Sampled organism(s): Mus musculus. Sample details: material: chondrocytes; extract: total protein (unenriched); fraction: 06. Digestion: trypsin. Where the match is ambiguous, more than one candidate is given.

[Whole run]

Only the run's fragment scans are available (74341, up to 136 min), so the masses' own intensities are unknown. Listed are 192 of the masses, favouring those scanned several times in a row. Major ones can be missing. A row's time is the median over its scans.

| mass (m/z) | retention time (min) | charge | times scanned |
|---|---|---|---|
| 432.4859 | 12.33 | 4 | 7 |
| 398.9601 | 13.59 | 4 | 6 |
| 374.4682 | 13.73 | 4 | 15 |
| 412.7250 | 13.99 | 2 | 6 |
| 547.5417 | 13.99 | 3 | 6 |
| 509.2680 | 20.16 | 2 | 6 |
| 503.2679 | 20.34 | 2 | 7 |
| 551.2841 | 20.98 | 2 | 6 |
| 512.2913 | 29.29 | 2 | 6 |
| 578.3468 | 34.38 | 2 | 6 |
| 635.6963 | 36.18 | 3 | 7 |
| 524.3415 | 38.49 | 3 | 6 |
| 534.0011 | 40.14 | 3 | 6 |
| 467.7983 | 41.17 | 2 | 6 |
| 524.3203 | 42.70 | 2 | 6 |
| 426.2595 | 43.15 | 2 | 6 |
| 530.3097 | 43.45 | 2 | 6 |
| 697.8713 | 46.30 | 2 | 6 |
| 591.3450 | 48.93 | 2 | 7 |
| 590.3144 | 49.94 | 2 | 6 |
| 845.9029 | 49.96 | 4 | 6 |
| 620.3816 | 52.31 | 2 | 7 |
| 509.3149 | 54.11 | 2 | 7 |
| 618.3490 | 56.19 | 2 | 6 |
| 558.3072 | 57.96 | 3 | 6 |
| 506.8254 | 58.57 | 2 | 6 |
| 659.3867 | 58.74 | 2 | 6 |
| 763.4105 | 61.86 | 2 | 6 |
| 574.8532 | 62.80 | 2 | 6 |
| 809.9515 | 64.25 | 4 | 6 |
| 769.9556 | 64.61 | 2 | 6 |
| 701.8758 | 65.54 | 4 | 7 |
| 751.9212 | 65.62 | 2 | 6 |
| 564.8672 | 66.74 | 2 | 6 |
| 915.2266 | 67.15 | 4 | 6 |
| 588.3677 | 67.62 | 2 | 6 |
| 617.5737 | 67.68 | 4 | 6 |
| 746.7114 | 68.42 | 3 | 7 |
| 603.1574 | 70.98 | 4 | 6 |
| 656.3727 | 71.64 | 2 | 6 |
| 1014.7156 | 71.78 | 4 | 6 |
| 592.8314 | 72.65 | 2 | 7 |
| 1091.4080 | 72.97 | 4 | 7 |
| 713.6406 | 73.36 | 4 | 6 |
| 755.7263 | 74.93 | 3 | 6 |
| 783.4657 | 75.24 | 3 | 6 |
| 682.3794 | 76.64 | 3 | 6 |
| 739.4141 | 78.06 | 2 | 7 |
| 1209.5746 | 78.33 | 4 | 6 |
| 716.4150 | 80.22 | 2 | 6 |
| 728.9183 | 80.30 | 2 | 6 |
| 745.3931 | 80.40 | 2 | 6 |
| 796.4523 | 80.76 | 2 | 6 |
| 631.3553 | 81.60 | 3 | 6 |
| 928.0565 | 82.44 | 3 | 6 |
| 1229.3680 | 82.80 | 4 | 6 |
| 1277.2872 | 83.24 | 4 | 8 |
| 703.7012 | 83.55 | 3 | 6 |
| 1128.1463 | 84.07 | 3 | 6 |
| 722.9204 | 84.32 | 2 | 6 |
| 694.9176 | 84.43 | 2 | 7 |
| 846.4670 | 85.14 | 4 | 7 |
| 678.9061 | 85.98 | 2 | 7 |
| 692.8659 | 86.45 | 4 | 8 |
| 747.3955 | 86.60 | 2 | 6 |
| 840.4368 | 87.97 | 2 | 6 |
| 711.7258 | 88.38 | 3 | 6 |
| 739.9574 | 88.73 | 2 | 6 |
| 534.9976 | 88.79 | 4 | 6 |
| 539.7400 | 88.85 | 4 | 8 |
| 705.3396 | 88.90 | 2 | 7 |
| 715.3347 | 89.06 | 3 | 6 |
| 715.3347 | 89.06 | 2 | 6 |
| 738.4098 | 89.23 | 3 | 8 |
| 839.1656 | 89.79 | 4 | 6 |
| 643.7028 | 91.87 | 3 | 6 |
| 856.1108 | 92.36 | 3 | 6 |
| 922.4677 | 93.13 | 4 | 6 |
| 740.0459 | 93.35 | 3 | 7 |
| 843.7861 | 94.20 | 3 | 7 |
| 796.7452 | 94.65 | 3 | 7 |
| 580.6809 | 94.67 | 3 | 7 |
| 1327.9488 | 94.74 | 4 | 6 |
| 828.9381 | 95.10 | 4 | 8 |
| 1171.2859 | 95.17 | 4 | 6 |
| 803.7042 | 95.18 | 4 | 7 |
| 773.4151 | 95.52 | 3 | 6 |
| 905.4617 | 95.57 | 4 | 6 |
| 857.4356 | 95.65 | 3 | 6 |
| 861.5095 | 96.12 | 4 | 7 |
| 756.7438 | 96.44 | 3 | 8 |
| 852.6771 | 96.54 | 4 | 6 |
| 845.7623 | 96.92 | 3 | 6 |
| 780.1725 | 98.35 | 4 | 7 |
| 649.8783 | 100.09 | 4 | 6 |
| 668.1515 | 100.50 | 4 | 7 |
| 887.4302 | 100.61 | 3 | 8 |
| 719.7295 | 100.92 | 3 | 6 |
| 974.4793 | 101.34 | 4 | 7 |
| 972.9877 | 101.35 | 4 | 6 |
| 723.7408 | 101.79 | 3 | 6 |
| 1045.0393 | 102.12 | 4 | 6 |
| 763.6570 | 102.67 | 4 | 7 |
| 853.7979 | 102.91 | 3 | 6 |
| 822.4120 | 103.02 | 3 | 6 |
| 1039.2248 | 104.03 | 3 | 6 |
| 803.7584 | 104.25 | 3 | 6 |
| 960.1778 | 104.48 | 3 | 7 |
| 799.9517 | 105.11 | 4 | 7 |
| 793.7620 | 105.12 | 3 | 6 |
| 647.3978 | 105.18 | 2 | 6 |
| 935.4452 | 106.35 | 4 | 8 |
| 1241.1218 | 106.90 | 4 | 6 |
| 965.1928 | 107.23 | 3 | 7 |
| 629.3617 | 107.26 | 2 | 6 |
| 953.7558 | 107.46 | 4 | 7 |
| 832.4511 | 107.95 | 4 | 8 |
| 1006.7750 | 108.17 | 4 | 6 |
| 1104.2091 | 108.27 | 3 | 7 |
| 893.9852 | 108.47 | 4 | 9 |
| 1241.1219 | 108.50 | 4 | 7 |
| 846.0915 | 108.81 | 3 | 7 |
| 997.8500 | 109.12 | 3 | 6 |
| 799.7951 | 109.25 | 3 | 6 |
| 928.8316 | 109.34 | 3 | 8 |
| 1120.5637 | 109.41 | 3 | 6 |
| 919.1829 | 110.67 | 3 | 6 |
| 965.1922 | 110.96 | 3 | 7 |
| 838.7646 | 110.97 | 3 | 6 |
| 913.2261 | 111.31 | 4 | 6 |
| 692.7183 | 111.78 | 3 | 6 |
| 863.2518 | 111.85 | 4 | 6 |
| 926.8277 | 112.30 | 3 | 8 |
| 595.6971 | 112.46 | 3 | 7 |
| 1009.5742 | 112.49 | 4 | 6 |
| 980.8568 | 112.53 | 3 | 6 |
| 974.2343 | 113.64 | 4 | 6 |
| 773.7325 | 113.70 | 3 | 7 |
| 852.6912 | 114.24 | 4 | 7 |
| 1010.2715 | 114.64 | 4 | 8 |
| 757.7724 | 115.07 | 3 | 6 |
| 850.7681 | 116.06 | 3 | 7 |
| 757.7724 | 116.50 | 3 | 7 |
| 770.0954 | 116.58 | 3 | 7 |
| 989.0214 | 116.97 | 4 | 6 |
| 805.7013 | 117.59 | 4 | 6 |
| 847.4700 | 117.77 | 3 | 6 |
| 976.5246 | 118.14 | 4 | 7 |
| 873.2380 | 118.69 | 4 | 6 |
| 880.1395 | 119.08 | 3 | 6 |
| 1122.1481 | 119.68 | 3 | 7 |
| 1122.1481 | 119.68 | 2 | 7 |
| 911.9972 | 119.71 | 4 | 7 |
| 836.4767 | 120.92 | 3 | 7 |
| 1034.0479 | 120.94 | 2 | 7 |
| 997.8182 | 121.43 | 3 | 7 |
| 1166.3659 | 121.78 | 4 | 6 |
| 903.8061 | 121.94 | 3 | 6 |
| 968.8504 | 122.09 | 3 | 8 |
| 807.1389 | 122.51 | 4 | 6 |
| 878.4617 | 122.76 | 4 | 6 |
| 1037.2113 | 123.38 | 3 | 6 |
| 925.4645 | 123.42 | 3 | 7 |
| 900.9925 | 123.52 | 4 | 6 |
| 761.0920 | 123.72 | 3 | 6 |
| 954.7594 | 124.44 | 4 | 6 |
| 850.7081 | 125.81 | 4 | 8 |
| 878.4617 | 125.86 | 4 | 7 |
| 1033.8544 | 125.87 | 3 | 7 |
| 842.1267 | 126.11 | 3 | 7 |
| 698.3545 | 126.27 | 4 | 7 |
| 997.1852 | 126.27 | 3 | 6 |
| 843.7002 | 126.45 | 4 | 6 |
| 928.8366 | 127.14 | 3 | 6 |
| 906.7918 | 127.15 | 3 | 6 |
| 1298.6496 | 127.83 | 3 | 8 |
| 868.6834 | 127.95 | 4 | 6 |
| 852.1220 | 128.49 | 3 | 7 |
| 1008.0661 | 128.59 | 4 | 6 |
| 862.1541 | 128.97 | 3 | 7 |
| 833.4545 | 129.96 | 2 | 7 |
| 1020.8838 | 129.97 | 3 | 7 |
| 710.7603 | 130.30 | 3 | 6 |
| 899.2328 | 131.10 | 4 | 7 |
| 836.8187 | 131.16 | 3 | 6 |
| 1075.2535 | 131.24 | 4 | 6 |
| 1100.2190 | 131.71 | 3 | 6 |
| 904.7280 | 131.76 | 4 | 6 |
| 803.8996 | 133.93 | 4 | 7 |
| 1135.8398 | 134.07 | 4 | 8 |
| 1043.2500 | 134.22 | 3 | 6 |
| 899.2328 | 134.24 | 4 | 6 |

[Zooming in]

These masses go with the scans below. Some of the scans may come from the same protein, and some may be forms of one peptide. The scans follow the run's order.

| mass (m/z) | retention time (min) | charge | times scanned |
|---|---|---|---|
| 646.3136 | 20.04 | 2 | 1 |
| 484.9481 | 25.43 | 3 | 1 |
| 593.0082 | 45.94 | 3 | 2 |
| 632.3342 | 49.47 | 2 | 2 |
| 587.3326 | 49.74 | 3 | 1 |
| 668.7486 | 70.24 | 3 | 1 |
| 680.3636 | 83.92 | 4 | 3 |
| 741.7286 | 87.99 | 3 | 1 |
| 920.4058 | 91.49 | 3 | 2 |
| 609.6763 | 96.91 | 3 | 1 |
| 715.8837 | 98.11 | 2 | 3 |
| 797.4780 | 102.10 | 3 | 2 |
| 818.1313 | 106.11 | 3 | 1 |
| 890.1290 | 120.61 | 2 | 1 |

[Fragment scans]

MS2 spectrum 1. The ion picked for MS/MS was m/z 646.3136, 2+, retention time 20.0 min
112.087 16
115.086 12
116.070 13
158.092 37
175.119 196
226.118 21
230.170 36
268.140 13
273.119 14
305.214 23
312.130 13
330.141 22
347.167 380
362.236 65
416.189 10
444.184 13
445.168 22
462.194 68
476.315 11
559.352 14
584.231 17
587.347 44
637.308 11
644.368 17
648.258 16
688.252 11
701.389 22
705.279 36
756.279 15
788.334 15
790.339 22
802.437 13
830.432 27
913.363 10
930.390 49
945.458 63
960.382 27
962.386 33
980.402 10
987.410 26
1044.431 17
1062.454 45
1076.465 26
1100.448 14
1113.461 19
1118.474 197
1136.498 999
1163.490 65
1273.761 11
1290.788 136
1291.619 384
Identified fragments:
mz,ion
112.087,immonium R-NH3
158.092,y1-NH3
175.119,y1
273.119,y2-NH3
305.214,intact tag
330.141,y3-NH3
347.167,y3
362.236,b1
444.184,y4-H2O
445.168,y4-NH3
462.194,y4
559.352,a3
584.231,int(PQGGED)
587.347,b3
637.308,precursor-H2O++
644.368,b4
648.258,y6
688.252,y7-NH3
701.389,b5
705.279,y7
802.437,a6
830.432,b6
913.363,y9-NH3
930.390,y9
945.458,b7
1291.619,precursor
Call: (+304.21)-GPQGGEDGDR
Reliability: 99%
Protein: Corrinoid adenosyltransferase MMAB (Mmab, Q9D273)

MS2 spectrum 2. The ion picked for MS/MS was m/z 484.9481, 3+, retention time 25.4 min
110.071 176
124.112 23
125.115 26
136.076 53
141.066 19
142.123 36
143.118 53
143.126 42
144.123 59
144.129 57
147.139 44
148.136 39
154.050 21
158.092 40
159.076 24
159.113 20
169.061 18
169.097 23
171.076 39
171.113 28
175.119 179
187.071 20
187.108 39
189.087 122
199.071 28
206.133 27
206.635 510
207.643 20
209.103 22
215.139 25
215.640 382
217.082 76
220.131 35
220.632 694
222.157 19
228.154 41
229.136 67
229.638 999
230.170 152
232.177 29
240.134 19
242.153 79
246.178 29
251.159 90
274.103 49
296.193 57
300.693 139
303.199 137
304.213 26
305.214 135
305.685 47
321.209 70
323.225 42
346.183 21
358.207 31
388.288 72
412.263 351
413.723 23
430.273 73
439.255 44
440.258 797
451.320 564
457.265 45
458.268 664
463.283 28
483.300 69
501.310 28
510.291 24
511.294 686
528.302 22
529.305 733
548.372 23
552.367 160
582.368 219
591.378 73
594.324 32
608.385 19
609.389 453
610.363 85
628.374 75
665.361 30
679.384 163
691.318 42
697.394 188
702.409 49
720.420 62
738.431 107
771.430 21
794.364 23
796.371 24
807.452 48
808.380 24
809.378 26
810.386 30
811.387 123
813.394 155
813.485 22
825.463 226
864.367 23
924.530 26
Identified fragments:
mz,ion
110.071,immonium H
141.066,int(GT-H2O)
143.118,int(AV-CO)
159.076,int(GT)
159.113,int(VS-CO)
169.061,int(EG-H2O)
169.097,int(VS-H2O)
171.113,int(AV)
187.071,int(EG)
187.108,int(VS)
189.087,int(SE-CO)
199.071,int(SE-H2O)
217.082,int(SE)
229.638,b1++
274.103,int(SEG)
296.193,y3-H2O++
305.214,intact tag
305.685,b3-H2O++
358.207,b4++
413.723,b5-H2O++
430.273,a1
451.320,y1
458.268,b1
501.310,a2
511.294,b2-H2O
529.305,b2
552.367,y2
591.378,y3-H2O
609.389,y3
610.363,b3-H2O
628.374,b3
697.394,b4-H2O
720.420,y4-H2O
738.431,y4
807.452,y5-H2O
825.463,y5
924.530,y6
Call: (+304.21)-H(+15.99)AVSEGTK(+304.21)
Reliability: 90%
Protein: Histone H2B type 1-C/E/G (H2bc4, Q6ZWY9) (or a close relative)

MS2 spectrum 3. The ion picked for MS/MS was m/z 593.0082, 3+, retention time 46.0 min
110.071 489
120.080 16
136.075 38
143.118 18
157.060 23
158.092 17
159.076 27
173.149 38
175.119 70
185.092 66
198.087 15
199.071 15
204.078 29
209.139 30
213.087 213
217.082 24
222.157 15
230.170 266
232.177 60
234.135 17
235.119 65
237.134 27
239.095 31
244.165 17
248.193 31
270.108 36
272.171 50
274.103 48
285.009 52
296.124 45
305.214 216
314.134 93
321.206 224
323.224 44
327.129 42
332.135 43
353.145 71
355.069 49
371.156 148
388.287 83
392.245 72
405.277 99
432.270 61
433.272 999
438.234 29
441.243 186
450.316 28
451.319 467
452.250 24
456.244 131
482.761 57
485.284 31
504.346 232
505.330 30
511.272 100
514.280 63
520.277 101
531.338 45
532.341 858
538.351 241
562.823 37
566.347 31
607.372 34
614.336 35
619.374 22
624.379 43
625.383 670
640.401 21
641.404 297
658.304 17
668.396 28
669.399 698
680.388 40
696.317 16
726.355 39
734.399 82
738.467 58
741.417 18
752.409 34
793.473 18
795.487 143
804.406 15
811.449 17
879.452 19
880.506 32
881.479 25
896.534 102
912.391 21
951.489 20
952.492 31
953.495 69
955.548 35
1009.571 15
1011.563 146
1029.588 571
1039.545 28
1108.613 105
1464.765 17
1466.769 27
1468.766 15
Identified fragments:
mz,ion
110.071,immonium H
159.076,int(TG)
185.092,int(PD-CO)
199.071,int(DT-H2O)
209.139,int(VH-CO)
213.087,int(PD)
217.082,int(DT)
235.119,int(HP)
237.134,int(VH)
274.103,int(DTG)
296.124,int(PDT-H2O)
305.214,intact tag
314.134,int(PDT)
371.156,int(PDTG)
405.277,a1
433.272,b1
441.243,b5++
451.319,y1
482.761,b6-H2O++
504.346,a2
511.272,b7-H2O++
520.277,b7++
532.341,b2
538.351,y2
607.372,y3-H2O
614.336,y9-H2O++
625.383,y3
641.404,a3
669.399,b3
738.467,y4
795.487,y5
881.479,b5
896.534,y6
1011.563,y7
1039.545,b7
1108.613,y8
Call: (+304.21)-QVHPDTGISSK(+304.21)
Reliability: 99%
Protein: Histone H2B type 1-C/E/G (H2bc4, Q6ZWY9) (or a close relative)

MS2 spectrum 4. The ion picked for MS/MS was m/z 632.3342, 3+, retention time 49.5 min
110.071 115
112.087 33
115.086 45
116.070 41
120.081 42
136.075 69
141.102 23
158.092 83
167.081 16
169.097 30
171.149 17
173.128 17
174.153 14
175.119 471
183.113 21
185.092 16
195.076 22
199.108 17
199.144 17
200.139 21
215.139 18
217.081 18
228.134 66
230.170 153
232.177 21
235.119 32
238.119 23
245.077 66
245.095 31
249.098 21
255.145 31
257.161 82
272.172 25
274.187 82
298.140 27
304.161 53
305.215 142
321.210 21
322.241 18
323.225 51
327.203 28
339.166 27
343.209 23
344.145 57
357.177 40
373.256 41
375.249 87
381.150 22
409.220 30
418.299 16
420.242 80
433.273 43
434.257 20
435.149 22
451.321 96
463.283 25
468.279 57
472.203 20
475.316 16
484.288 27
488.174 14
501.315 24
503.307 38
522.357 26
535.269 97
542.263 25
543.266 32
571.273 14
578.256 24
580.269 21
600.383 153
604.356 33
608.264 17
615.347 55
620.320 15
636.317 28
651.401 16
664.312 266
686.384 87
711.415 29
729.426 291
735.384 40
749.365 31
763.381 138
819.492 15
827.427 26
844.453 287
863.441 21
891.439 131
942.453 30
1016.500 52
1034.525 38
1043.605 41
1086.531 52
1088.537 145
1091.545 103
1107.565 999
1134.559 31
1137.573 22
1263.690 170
Identified fragments:
mz,ion
305.215,intact tag
420.242,b1
451.321,y1
463.283,a2
522.357,y2
620.320,b3
651.401,y3
749.365,b4
819.492,y5
Call: (+304.21)-DAEETPEPAEAK(+304.21)
Reliability: 70%
Protein: Serine/threonine-protein phosphatase 6 regulatory subunit 3 (Ppp6r3, Q922D4), if the peptide is right

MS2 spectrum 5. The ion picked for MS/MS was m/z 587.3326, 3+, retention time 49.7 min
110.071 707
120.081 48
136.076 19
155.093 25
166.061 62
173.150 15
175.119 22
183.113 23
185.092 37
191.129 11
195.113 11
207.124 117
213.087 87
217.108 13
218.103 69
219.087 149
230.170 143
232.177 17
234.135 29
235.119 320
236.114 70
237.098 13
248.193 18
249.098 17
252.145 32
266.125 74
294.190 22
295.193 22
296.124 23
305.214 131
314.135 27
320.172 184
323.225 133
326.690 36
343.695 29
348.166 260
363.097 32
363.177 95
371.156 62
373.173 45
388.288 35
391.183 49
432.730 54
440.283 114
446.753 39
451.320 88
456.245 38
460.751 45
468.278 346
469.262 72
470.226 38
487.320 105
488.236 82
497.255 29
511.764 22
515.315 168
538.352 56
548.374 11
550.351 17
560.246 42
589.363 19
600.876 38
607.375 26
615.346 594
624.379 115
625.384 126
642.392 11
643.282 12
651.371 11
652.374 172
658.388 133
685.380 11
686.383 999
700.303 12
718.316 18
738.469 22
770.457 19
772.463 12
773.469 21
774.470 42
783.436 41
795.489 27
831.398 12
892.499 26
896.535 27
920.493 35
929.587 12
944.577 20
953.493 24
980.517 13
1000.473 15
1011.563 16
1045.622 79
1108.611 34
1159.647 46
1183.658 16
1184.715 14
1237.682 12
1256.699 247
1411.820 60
Compared with scan 3, the neutral mass is about 17.03 Da lighter. The peaks in common include that scan's y1, y2, y3, y4, y5, y6, y7 and y8. Moved by the same mass, divided by the ion's charge: scan 3's b2 to 515.315, b3 to 652.374, b5++ to 432.730, b7++ to 511.764.
Identified fragments:
mz,ion
110.071,immonium H
296.124,int(PDT-H2O)
305.214,intact tag
314.135,int(PDT)
326.690,b3++
371.156,int(PDTG)
432.730,b5++
451.320,y1
487.320,a2
511.764,b7++
515.315,b2
538.352,y2
607.375,y3-H2O
624.379,a3
625.384,y3
652.374,b3
738.469,y4
795.489,y5
896.535,y6
1011.563,y7
1108.611,y8
Call: (+304.21)-Q(-17.03)VHPDTGISSK(+304.21)
Reliability: 75%
Protein: Histone H2B type 1-C/E/G (H2bc4, Q6ZWY9) (or a close relative), if the peptide is right

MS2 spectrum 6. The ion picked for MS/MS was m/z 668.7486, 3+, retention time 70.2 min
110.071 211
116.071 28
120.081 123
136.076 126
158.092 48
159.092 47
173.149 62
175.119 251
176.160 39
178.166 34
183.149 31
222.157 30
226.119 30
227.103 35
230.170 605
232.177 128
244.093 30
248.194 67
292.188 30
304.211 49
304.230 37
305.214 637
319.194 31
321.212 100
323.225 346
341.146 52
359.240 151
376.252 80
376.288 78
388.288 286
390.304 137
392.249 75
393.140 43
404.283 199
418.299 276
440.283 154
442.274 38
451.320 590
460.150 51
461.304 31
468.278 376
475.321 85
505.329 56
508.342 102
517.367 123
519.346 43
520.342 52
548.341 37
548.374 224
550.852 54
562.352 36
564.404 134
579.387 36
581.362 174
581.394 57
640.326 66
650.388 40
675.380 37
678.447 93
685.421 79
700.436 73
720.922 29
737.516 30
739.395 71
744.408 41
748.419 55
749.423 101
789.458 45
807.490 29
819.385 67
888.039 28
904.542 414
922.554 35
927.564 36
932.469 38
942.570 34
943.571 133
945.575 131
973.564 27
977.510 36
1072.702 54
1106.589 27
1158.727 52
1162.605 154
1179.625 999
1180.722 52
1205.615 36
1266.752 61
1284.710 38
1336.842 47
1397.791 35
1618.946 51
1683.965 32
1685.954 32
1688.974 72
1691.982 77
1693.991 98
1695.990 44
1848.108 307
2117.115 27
Identified fragments:
mz,ion
136.076,immonium Y
305.214,intact tag
341.146,int(PEN)
440.283,a1
451.320,y1
468.278,b1
550.852,b4++
564.404,y2
581.362,b2
650.388,b3-H2O
678.447,y3
720.922,b7++
807.490,y4
904.542,y5
1180.722,b5-NH3
1336.842,y6
Call: (+304.21)-YISK(+304.21)PENLK(+304.21)
Reliability: 99%
Protein: Calcium-binding protein 39 (Cab39, Q06138) (or a close relative)

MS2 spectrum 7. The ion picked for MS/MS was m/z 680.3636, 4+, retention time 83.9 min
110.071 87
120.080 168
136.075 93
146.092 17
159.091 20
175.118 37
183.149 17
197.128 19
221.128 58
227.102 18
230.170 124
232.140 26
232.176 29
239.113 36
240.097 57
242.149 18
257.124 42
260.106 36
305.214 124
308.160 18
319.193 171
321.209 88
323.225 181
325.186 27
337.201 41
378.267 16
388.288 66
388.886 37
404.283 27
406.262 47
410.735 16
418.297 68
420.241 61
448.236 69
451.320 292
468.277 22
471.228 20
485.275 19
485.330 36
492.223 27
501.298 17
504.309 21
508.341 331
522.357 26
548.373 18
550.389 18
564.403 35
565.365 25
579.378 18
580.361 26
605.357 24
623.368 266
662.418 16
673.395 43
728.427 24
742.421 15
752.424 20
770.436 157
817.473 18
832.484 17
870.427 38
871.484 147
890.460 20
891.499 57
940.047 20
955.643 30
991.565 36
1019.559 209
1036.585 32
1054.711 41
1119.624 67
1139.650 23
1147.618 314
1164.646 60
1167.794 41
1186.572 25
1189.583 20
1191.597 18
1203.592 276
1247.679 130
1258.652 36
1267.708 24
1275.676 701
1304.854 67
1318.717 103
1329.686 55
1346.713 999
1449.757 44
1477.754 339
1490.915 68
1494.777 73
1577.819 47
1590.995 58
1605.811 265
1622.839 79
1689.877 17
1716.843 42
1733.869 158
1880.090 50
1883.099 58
Identified fragments:
mz,ion
120.080,immonium F
242.149,int(QL)
257.124,int(QQ)
260.106,int(MQ)
305.214,intact tag
337.201,b3++
410.735,b4++
451.320,y1
508.341,y2
605.357,y3-H2O
623.368,y3
673.395,b3
752.424,y4-H2O
770.436,y4
871.484,y5
891.499,b5
991.565,a6
1019.559,b6
1119.624,a7
1147.618,b7
1247.679,a8
1258.652,b8-NH3
1275.676,b8
1318.717,a9
1329.686,b9-NH3
1346.713,b9
1449.757,a10
1477.754,b10
1577.819,a11
1605.811,b11
1716.843,b12-NH3
1733.869,b12
Call: (+304.21)-RPDFAQQQAMQQLTFDGK(+304.21) isolated at M+1
Reliability: 99%
Protein: pre-mRNA 3' end processing protein WDR33 (Wdr33, Q8K4P0)

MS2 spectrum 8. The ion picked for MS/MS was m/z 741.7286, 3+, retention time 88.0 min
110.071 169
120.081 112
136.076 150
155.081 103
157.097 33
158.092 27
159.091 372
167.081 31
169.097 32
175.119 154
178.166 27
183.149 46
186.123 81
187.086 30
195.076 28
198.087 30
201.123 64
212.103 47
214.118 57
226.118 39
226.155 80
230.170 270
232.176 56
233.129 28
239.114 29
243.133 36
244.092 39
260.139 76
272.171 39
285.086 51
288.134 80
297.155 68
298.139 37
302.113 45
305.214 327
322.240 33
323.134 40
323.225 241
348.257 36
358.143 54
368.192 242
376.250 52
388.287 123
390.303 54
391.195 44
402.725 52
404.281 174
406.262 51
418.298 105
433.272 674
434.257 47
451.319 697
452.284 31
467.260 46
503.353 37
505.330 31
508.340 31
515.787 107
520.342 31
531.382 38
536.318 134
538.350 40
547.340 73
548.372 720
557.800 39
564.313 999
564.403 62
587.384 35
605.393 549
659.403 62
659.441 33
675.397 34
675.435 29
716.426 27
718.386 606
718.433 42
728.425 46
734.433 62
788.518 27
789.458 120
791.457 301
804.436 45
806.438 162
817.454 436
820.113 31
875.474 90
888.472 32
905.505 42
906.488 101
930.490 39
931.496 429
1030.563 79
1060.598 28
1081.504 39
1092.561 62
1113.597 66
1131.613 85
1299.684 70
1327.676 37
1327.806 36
Identified fragments:
mz,ion
155.081,int(PG)
157.097,int(GV)
159.091,immonium W
186.123,int(VN-CO)
201.123,int(VT)
214.118,int(VN)
244.092,int(GEG)
260.139,int(TW-CO)
288.134,int(TW)
302.113,int(WD)
305.214,intact tag
368.192,int(PGVN)
433.272,b1
451.319,y1
467.260,int(PGVNV)
536.318,a2
548.372,y2
564.313,b2
587.384,y3-H2O
605.393,y3
716.426,y4-H2O
718.386,b4
734.433,y4
789.458,a5
791.457,y5
817.454,b5
888.472,y6-H2O
906.488,y6
931.496,b6
1030.563,b7
1092.561,y7
1113.597,b8-H2O
1131.613,b8
1299.684,b9-H2O
Call: (+304.21)-QMPGVNVTWDGEGPK(+304.21)
Reliability: 99%
Protein: Pyruvate dehydrogenase protein X component, mitochondrial (Pdhx, Q8BKZ9)

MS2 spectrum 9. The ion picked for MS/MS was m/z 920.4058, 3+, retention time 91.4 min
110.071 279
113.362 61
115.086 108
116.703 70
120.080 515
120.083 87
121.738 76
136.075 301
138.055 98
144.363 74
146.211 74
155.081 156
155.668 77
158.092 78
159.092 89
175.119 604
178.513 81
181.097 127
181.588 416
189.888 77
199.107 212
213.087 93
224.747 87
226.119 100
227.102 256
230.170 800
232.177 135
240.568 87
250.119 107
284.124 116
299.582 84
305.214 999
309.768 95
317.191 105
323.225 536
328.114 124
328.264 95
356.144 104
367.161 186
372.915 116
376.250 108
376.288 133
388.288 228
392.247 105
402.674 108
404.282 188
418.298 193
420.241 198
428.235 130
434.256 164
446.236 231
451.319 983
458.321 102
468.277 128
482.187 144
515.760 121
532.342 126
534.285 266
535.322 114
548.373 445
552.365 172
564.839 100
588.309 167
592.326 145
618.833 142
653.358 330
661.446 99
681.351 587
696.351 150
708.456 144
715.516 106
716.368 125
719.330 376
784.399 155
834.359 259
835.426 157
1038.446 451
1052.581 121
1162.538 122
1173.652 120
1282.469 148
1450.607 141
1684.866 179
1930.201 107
Identified fragments:
mz,ion
120.080,immonium F
158.092,y1-NH3
175.119,y1
284.124,int(GPE)
305.214,intact tag
317.191,y3
328.114,int(PDD)
356.144,int(PEE)
367.161,int(PGPD)
392.247,a1
420.241,b1
446.236,y4
482.187,int(PGPDD)
534.285,b2
653.358,a3
681.351,b3
719.330,y7
834.359,y8
835.426,b5
1038.446,y10
1162.538,b8
1450.607,y14
Call: (+304.21)-DNFPGPDDFGPEEGFDASDEAAR
Reliability: 99%
Protein: pre-mRNA 3' end processing protein WDR33 (Wdr33, Q8K4P0)

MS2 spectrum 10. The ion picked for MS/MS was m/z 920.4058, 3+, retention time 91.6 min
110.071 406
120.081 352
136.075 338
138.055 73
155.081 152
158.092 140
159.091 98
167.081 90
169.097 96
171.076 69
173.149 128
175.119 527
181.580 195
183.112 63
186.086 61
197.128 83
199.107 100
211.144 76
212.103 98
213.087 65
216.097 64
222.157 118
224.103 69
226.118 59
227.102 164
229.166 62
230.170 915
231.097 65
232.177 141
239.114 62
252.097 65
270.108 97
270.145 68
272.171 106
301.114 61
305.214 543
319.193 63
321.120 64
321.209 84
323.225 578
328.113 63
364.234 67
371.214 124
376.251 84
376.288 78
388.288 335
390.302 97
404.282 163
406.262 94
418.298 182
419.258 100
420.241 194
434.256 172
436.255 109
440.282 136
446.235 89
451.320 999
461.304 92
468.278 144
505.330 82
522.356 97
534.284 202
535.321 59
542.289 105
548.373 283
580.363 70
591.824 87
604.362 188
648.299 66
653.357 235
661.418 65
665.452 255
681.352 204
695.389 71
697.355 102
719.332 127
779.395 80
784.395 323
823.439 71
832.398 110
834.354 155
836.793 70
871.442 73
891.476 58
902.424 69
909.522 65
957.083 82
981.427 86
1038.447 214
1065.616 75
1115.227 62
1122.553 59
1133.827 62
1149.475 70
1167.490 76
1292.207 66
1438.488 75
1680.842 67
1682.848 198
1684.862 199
The same precursor as scan 9 and at about the same time. The peaks in common include that scan's b1, b2, b3, y1, y4, y7, y8 and y10.
Identified fragments:
mz,ion
120.081,immonium F
158.092,y1-NH3
175.119,y1
305.214,intact tag
420.241,b1
446.235,y4
534.284,b2
648.299,y6
653.357,a3
681.352,b3
719.332,y7
834.354,y8
981.427,y9
1038.447,y10
1149.475,y11-H2O
1167.490,y11
Call: (+304.21)-DNFPGPDDFGPEEGFDASDEAAR
Reliability: 99%
Protein: pre-mRNA 3' end processing protein WDR33 (Wdr33, Q8K4P0)

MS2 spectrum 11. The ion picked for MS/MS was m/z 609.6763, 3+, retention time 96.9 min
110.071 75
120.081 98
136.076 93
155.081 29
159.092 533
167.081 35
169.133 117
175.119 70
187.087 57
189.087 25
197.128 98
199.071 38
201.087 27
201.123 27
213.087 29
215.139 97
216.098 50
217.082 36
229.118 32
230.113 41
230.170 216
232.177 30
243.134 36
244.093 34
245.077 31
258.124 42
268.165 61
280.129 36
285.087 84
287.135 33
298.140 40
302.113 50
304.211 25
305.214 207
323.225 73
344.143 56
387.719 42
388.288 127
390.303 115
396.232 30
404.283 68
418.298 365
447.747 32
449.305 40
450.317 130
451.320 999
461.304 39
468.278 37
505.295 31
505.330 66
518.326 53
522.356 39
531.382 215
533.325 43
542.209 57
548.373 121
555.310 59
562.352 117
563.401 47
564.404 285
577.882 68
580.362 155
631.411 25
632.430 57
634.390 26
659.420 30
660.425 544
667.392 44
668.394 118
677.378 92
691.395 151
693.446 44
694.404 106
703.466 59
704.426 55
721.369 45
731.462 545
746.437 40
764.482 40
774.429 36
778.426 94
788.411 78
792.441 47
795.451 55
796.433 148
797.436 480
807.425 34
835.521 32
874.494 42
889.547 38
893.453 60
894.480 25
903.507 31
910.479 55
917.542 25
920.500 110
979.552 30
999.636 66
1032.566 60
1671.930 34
Identified fragments:
mz,ion
159.092,immonium W
189.087,int(DT-CO)
199.071,int(DT-H2O)
201.087,int(EA)
215.139,int(LE-CO)
216.098,int(TN)
217.082,int(DT)
243.134,int(LE)
244.093,int(NE)
258.124,int(AW)
302.113,int(WD)
305.214,intact tag
390.303,a1
418.298,b1
451.320,y1
531.382,b2
562.352,y2-H2O
580.362,y2
632.430,a3
660.425,b3
677.378,y3-NH3
694.404,y3
703.466,a4
731.462,b4
778.426,y4-NH3
795.451,y4
889.547,a5
893.453,y5-NH3
910.479,y5
917.542,b5
1032.566,b6
Call: (+304.21)-ILEAWDTNEK(+304.21)
Reliability: 99%
Protein: Serine/threonine-protein phosphatase 6 regulatory subunit 3 (Ppp6r3, Q922D4)
Probably co-isolated: (+304.21)-YSLEPVAAELK(+304.21), charge 3, m/z 610.03; its peaks: b2 555.310, y2 564.404, b3 668.394, y3 693.446, y4 764.482, b4 797.436, y5 835.521

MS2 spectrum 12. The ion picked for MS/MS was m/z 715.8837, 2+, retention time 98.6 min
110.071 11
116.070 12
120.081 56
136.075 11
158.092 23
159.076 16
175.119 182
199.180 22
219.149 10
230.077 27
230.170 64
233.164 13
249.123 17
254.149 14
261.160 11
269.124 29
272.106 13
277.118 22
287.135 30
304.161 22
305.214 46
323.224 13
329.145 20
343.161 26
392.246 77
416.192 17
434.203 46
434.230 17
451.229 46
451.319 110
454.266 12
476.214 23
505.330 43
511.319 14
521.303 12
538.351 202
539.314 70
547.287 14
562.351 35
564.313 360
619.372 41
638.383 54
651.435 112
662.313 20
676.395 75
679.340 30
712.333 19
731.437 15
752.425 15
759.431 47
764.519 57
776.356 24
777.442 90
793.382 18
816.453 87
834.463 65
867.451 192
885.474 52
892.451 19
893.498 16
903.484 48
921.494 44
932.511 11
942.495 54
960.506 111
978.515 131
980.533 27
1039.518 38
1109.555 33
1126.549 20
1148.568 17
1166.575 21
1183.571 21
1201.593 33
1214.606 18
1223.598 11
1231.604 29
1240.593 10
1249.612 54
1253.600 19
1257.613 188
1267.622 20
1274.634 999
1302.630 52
Identified fragments:
mz,ion
120.081,immonium F
158.092,y1-NH3
175.119,y1
287.135,y2-NH3
304.161,y2
305.214,intact tag
329.145,int(VND)
343.161,int(NDI)
392.246,b1
434.203,y3-NH3
451.229,y3
476.214,int(FVND)
511.319,a2
521.303,b2-H2O
539.314,b2
547.287,y4-NH3
564.313,y4
638.383,b3
662.313,y5-NH3
679.340,y5
752.425,b4
776.356,y6-NH3
793.382,y6
867.451,b5
892.451,y7
980.533,b6
1039.518,y8
Call: (+304.21)-SFVNDIFER
Reliability: 99%
Protein: Histone H2B type 1-C/E/G (H2bc4, Q6ZWY9) (or a close relative)

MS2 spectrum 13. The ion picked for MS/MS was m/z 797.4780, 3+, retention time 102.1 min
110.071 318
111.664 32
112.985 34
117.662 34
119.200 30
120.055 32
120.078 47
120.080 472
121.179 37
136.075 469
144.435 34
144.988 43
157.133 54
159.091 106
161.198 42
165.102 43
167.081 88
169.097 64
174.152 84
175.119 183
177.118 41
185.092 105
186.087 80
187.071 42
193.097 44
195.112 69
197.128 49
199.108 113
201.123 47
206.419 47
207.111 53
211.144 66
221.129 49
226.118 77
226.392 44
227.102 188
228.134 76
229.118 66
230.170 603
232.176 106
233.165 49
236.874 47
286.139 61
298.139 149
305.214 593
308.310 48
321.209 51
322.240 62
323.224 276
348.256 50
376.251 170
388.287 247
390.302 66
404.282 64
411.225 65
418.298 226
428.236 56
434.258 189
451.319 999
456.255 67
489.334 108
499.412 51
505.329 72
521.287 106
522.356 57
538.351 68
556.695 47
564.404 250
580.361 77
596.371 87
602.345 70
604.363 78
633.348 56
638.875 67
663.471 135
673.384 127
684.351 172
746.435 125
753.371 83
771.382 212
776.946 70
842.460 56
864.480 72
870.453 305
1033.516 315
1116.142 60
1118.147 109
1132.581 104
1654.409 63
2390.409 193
Identified fragments:
mz,ion
136.075,immonium Y
305.214,intact tag
434.258,b1
451.319,y1
521.287,b2
564.404,y2
663.471,y3
684.351,b3
753.371,b4-H2O
771.382,b4
842.460,a5
864.480,b9++
870.453,b5
1033.516,b6
1132.581,b7
2390.409,precursor
Call: (+304.21)-ESYSVYVYK(+304.21)VLK(+304.21)
Reliability: 99%
Protein: Histone H2B type 1-C/E/G (H2bc4, Q6ZWY9) (or a close relative)

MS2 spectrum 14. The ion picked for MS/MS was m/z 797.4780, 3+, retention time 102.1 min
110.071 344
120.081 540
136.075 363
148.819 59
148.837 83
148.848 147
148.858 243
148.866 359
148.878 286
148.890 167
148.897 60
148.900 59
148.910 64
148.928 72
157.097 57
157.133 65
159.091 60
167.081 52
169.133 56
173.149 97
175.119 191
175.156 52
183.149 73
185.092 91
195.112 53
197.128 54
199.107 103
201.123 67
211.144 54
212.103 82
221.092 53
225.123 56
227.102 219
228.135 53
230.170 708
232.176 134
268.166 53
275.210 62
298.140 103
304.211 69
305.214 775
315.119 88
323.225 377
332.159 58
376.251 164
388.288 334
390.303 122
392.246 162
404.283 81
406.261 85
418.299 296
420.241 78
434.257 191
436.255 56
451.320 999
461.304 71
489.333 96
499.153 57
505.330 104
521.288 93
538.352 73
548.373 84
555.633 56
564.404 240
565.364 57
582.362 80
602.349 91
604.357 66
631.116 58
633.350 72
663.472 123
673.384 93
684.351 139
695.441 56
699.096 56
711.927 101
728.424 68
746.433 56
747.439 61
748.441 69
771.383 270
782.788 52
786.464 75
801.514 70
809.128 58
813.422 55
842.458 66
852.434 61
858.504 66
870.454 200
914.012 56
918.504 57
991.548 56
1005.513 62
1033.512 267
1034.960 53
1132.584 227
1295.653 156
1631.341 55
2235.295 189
Same precursor as scan 13 and at about the same time. Recurring here: scan 13's b3, b4, b5, b6, b7, y1, y2 and y3.
Identified fragments:
mz,ion
136.075,immonium Y
305.214,intact tag
406.261,a1
434.257,b1
451.320,y1
521.288,b2
564.404,y2
663.472,y3
684.351,b3
695.441,int(VYK(+304.21))
771.383,b4
842.458,a5
852.434,b5-H2O
858.504,int(YVYK(+304.21))
870.454,b5
914.012,b10++
1033.512,b6
1132.584,b7
1295.653,b8
Call: (+304.21)-ESYSVYVYK(+304.21)VLK(+304.21)
Reliability: 99%
Protein: Histone H2B type 1-C/E/G (H2bc4, Q6ZWY9) (or a close relative)

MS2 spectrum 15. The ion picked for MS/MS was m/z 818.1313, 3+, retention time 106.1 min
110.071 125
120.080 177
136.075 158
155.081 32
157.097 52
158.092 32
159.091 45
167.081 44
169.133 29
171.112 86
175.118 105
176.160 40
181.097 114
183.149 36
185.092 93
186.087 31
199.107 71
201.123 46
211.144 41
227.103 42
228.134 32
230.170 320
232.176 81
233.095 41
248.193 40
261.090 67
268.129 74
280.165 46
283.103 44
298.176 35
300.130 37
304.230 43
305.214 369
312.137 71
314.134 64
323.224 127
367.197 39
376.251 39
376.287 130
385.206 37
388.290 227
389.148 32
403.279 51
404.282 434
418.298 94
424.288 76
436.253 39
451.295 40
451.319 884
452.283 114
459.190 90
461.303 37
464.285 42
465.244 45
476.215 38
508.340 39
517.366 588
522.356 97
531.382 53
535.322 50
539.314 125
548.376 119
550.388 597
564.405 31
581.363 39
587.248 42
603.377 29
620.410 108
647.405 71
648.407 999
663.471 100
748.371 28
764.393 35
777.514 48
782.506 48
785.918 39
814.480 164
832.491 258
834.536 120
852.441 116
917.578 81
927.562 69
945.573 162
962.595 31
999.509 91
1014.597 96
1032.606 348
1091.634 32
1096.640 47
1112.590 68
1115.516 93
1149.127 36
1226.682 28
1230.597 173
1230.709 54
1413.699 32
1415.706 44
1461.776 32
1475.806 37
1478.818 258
Identified fragments:
mz,ion
157.097,int(PS-CO)
158.092,int(QG-CO)
167.081,int(PS-H2O)
171.112,int(PT-CO)
181.097,int(PT-H2O)
185.092,int(PS)
186.087,int(QG)
199.107,int(PT)
201.123,int(SL)
228.134,int(NI)
233.095,int(TM)
261.090,int(ME)
280.165,int(PSL-H2O)
298.176,int(PSL)
300.130,int(QGN)
305.214,intact tag
376.287,a1
385.206,int(PSLS)
389.148,int(MEQ)
404.282,b1
451.319,y1
459.190,int(PTME)
517.366,b2
550.388,y2
587.248,int(PTMEQ)
620.410,a3
648.407,b3
663.471,y3
777.514,y4
814.480,b5-H2O
832.491,b5
834.536,y5
917.578,a6
927.562,b6-H2O
945.573,b6
962.595,y6
1014.597,b7-H2O
1032.606,b7
1091.634,y7
1230.709,b9
Call: (+304.21)-VLMPSLSPTMEQGNIVK(+304.21)
Reliability: 99%
Protein: Pyruvate dehydrogenase protein X component, mitochondrial (Pdhx, Q8BKZ9)
Probably co-isolated: (+304.21)-FSPTDFLAK(+304.21), charge 2, m/z 817.48; its peaks: y2 522.356, b2 539.314, y4 782.506, b5 852.441, b6 999.509, b7 1112.590

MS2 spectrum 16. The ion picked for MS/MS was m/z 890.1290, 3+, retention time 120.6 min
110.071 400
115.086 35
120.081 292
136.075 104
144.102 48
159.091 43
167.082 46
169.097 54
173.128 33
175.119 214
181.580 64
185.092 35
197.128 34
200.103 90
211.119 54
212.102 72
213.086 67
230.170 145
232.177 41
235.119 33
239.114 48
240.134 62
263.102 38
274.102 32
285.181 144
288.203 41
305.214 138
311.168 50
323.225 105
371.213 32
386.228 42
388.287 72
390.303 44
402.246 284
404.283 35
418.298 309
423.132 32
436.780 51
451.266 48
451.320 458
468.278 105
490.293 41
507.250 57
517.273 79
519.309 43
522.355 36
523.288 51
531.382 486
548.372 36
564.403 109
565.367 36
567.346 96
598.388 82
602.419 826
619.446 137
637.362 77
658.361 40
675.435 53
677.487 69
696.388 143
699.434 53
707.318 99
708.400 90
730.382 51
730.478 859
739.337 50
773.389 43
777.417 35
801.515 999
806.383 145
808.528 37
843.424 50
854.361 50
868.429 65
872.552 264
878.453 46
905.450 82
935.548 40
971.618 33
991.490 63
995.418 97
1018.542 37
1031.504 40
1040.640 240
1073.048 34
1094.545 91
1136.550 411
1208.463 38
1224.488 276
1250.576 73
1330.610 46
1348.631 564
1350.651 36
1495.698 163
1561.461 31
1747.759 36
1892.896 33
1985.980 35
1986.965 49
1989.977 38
Identified fragments:
mz,ion
120.081,immonium F
136.075,immonium Y
305.214,intact tag
451.320,y1
468.278,b1
567.346,b2
598.388,y2
696.388,b3
699.434,y3
843.424,b4
1031.504,b6
Call: (+304.21)-YVEM(+15.99)STFDIASDAFATFK(+304.21) isolated at M+1
Reliability: 50%
Protein: Calcium-binding protein 39 (Cab39, Q06138), if the peptide is right

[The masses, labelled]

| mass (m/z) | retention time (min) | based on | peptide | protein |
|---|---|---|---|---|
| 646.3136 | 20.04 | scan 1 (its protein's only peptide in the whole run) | (+304.21)-GPQGGEDGDR | Mmab (rests on one peptide) |
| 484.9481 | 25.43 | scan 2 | (+304.21)-H(+15.99)AVSEGTK(+304.21) | H2bc4 (or a close relative) |
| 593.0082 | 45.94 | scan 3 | (+304.21)-QVHPDTGISSK(+304.21) | H2bc4 (or a close relative) |
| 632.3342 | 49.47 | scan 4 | (+304.21)-DAEETPEPAEAK(+304.21) (uncertain) | Ppp6r3, if the peptide is right |
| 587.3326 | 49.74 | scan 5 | (+304.21)-Q(-17.03)VHPDTGISSK(+304.21) (uncertain) | H2bc4 (or a close relative), if the peptide is right |
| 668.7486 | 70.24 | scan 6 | (+304.21)-YISK(+304.21)PENLK(+304.21) | Cab39 (or a close relative) |
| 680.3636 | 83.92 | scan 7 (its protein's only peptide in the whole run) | (+304.21)-RPDFAQQQAMQQLTFDGK(+304.21) isolated at M+1 | Wdr33 (rests on one peptide) |
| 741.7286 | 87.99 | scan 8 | (+304.21)-QMPGVNVTWDGEGPK(+304.21) | Pdhx |
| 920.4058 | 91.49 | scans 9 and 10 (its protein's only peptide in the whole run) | (+304.21)-DNFPGPDDFGPEEGFDASDEAAR | Wdr33 (rests on one peptide) |
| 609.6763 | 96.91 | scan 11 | (+304.21)-ILEAWDTNEK(+304.21) | Ppp6r3 |
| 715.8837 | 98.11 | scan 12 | (+304.21)-SFVNDIFER | H2bc4 (or a close relative) |
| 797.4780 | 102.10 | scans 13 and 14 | (+304.21)-ESYSVYVYK(+304.21)VLK(+304.21) | H2bc4 (or a close relative) |
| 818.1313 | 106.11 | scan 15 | (+304.21)-VLMPSLSPTMEQGNIVK(+304.21) | Pdhx |
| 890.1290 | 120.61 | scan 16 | (+304.21)-YVEM(+15.99)STFDIASDAFATFK(+304.21) isolated at M+1 (uncertain) | Cab39, if the peptide is right |

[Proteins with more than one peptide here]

- Scans 2, 3, 12, 13 and 14: 4 peptides of Histone H2B type 1-C/E/G (H2bc4, Q6ZWY9). These scans cover residues 36-58, 65-73 and 110-117 of its 126 residues. Each could also come from a close relative. Scan 5 may belong here too.
- Scans 7, 9 and 10: 2 peptides of pre-mRNA 3' end processing protein WDR33 (Wdr33, Q8K4P0). These scans cover residues 29-46 and 1115-1137 of its 1330 residues.
- Scans 8 and 15: 2 peptides of Pyruvate dehydrogenase protein X component, mitochondrial (Pdhx, Q8BKZ9). These scans cover residues 59-75 and 342-356 of its 501 residues.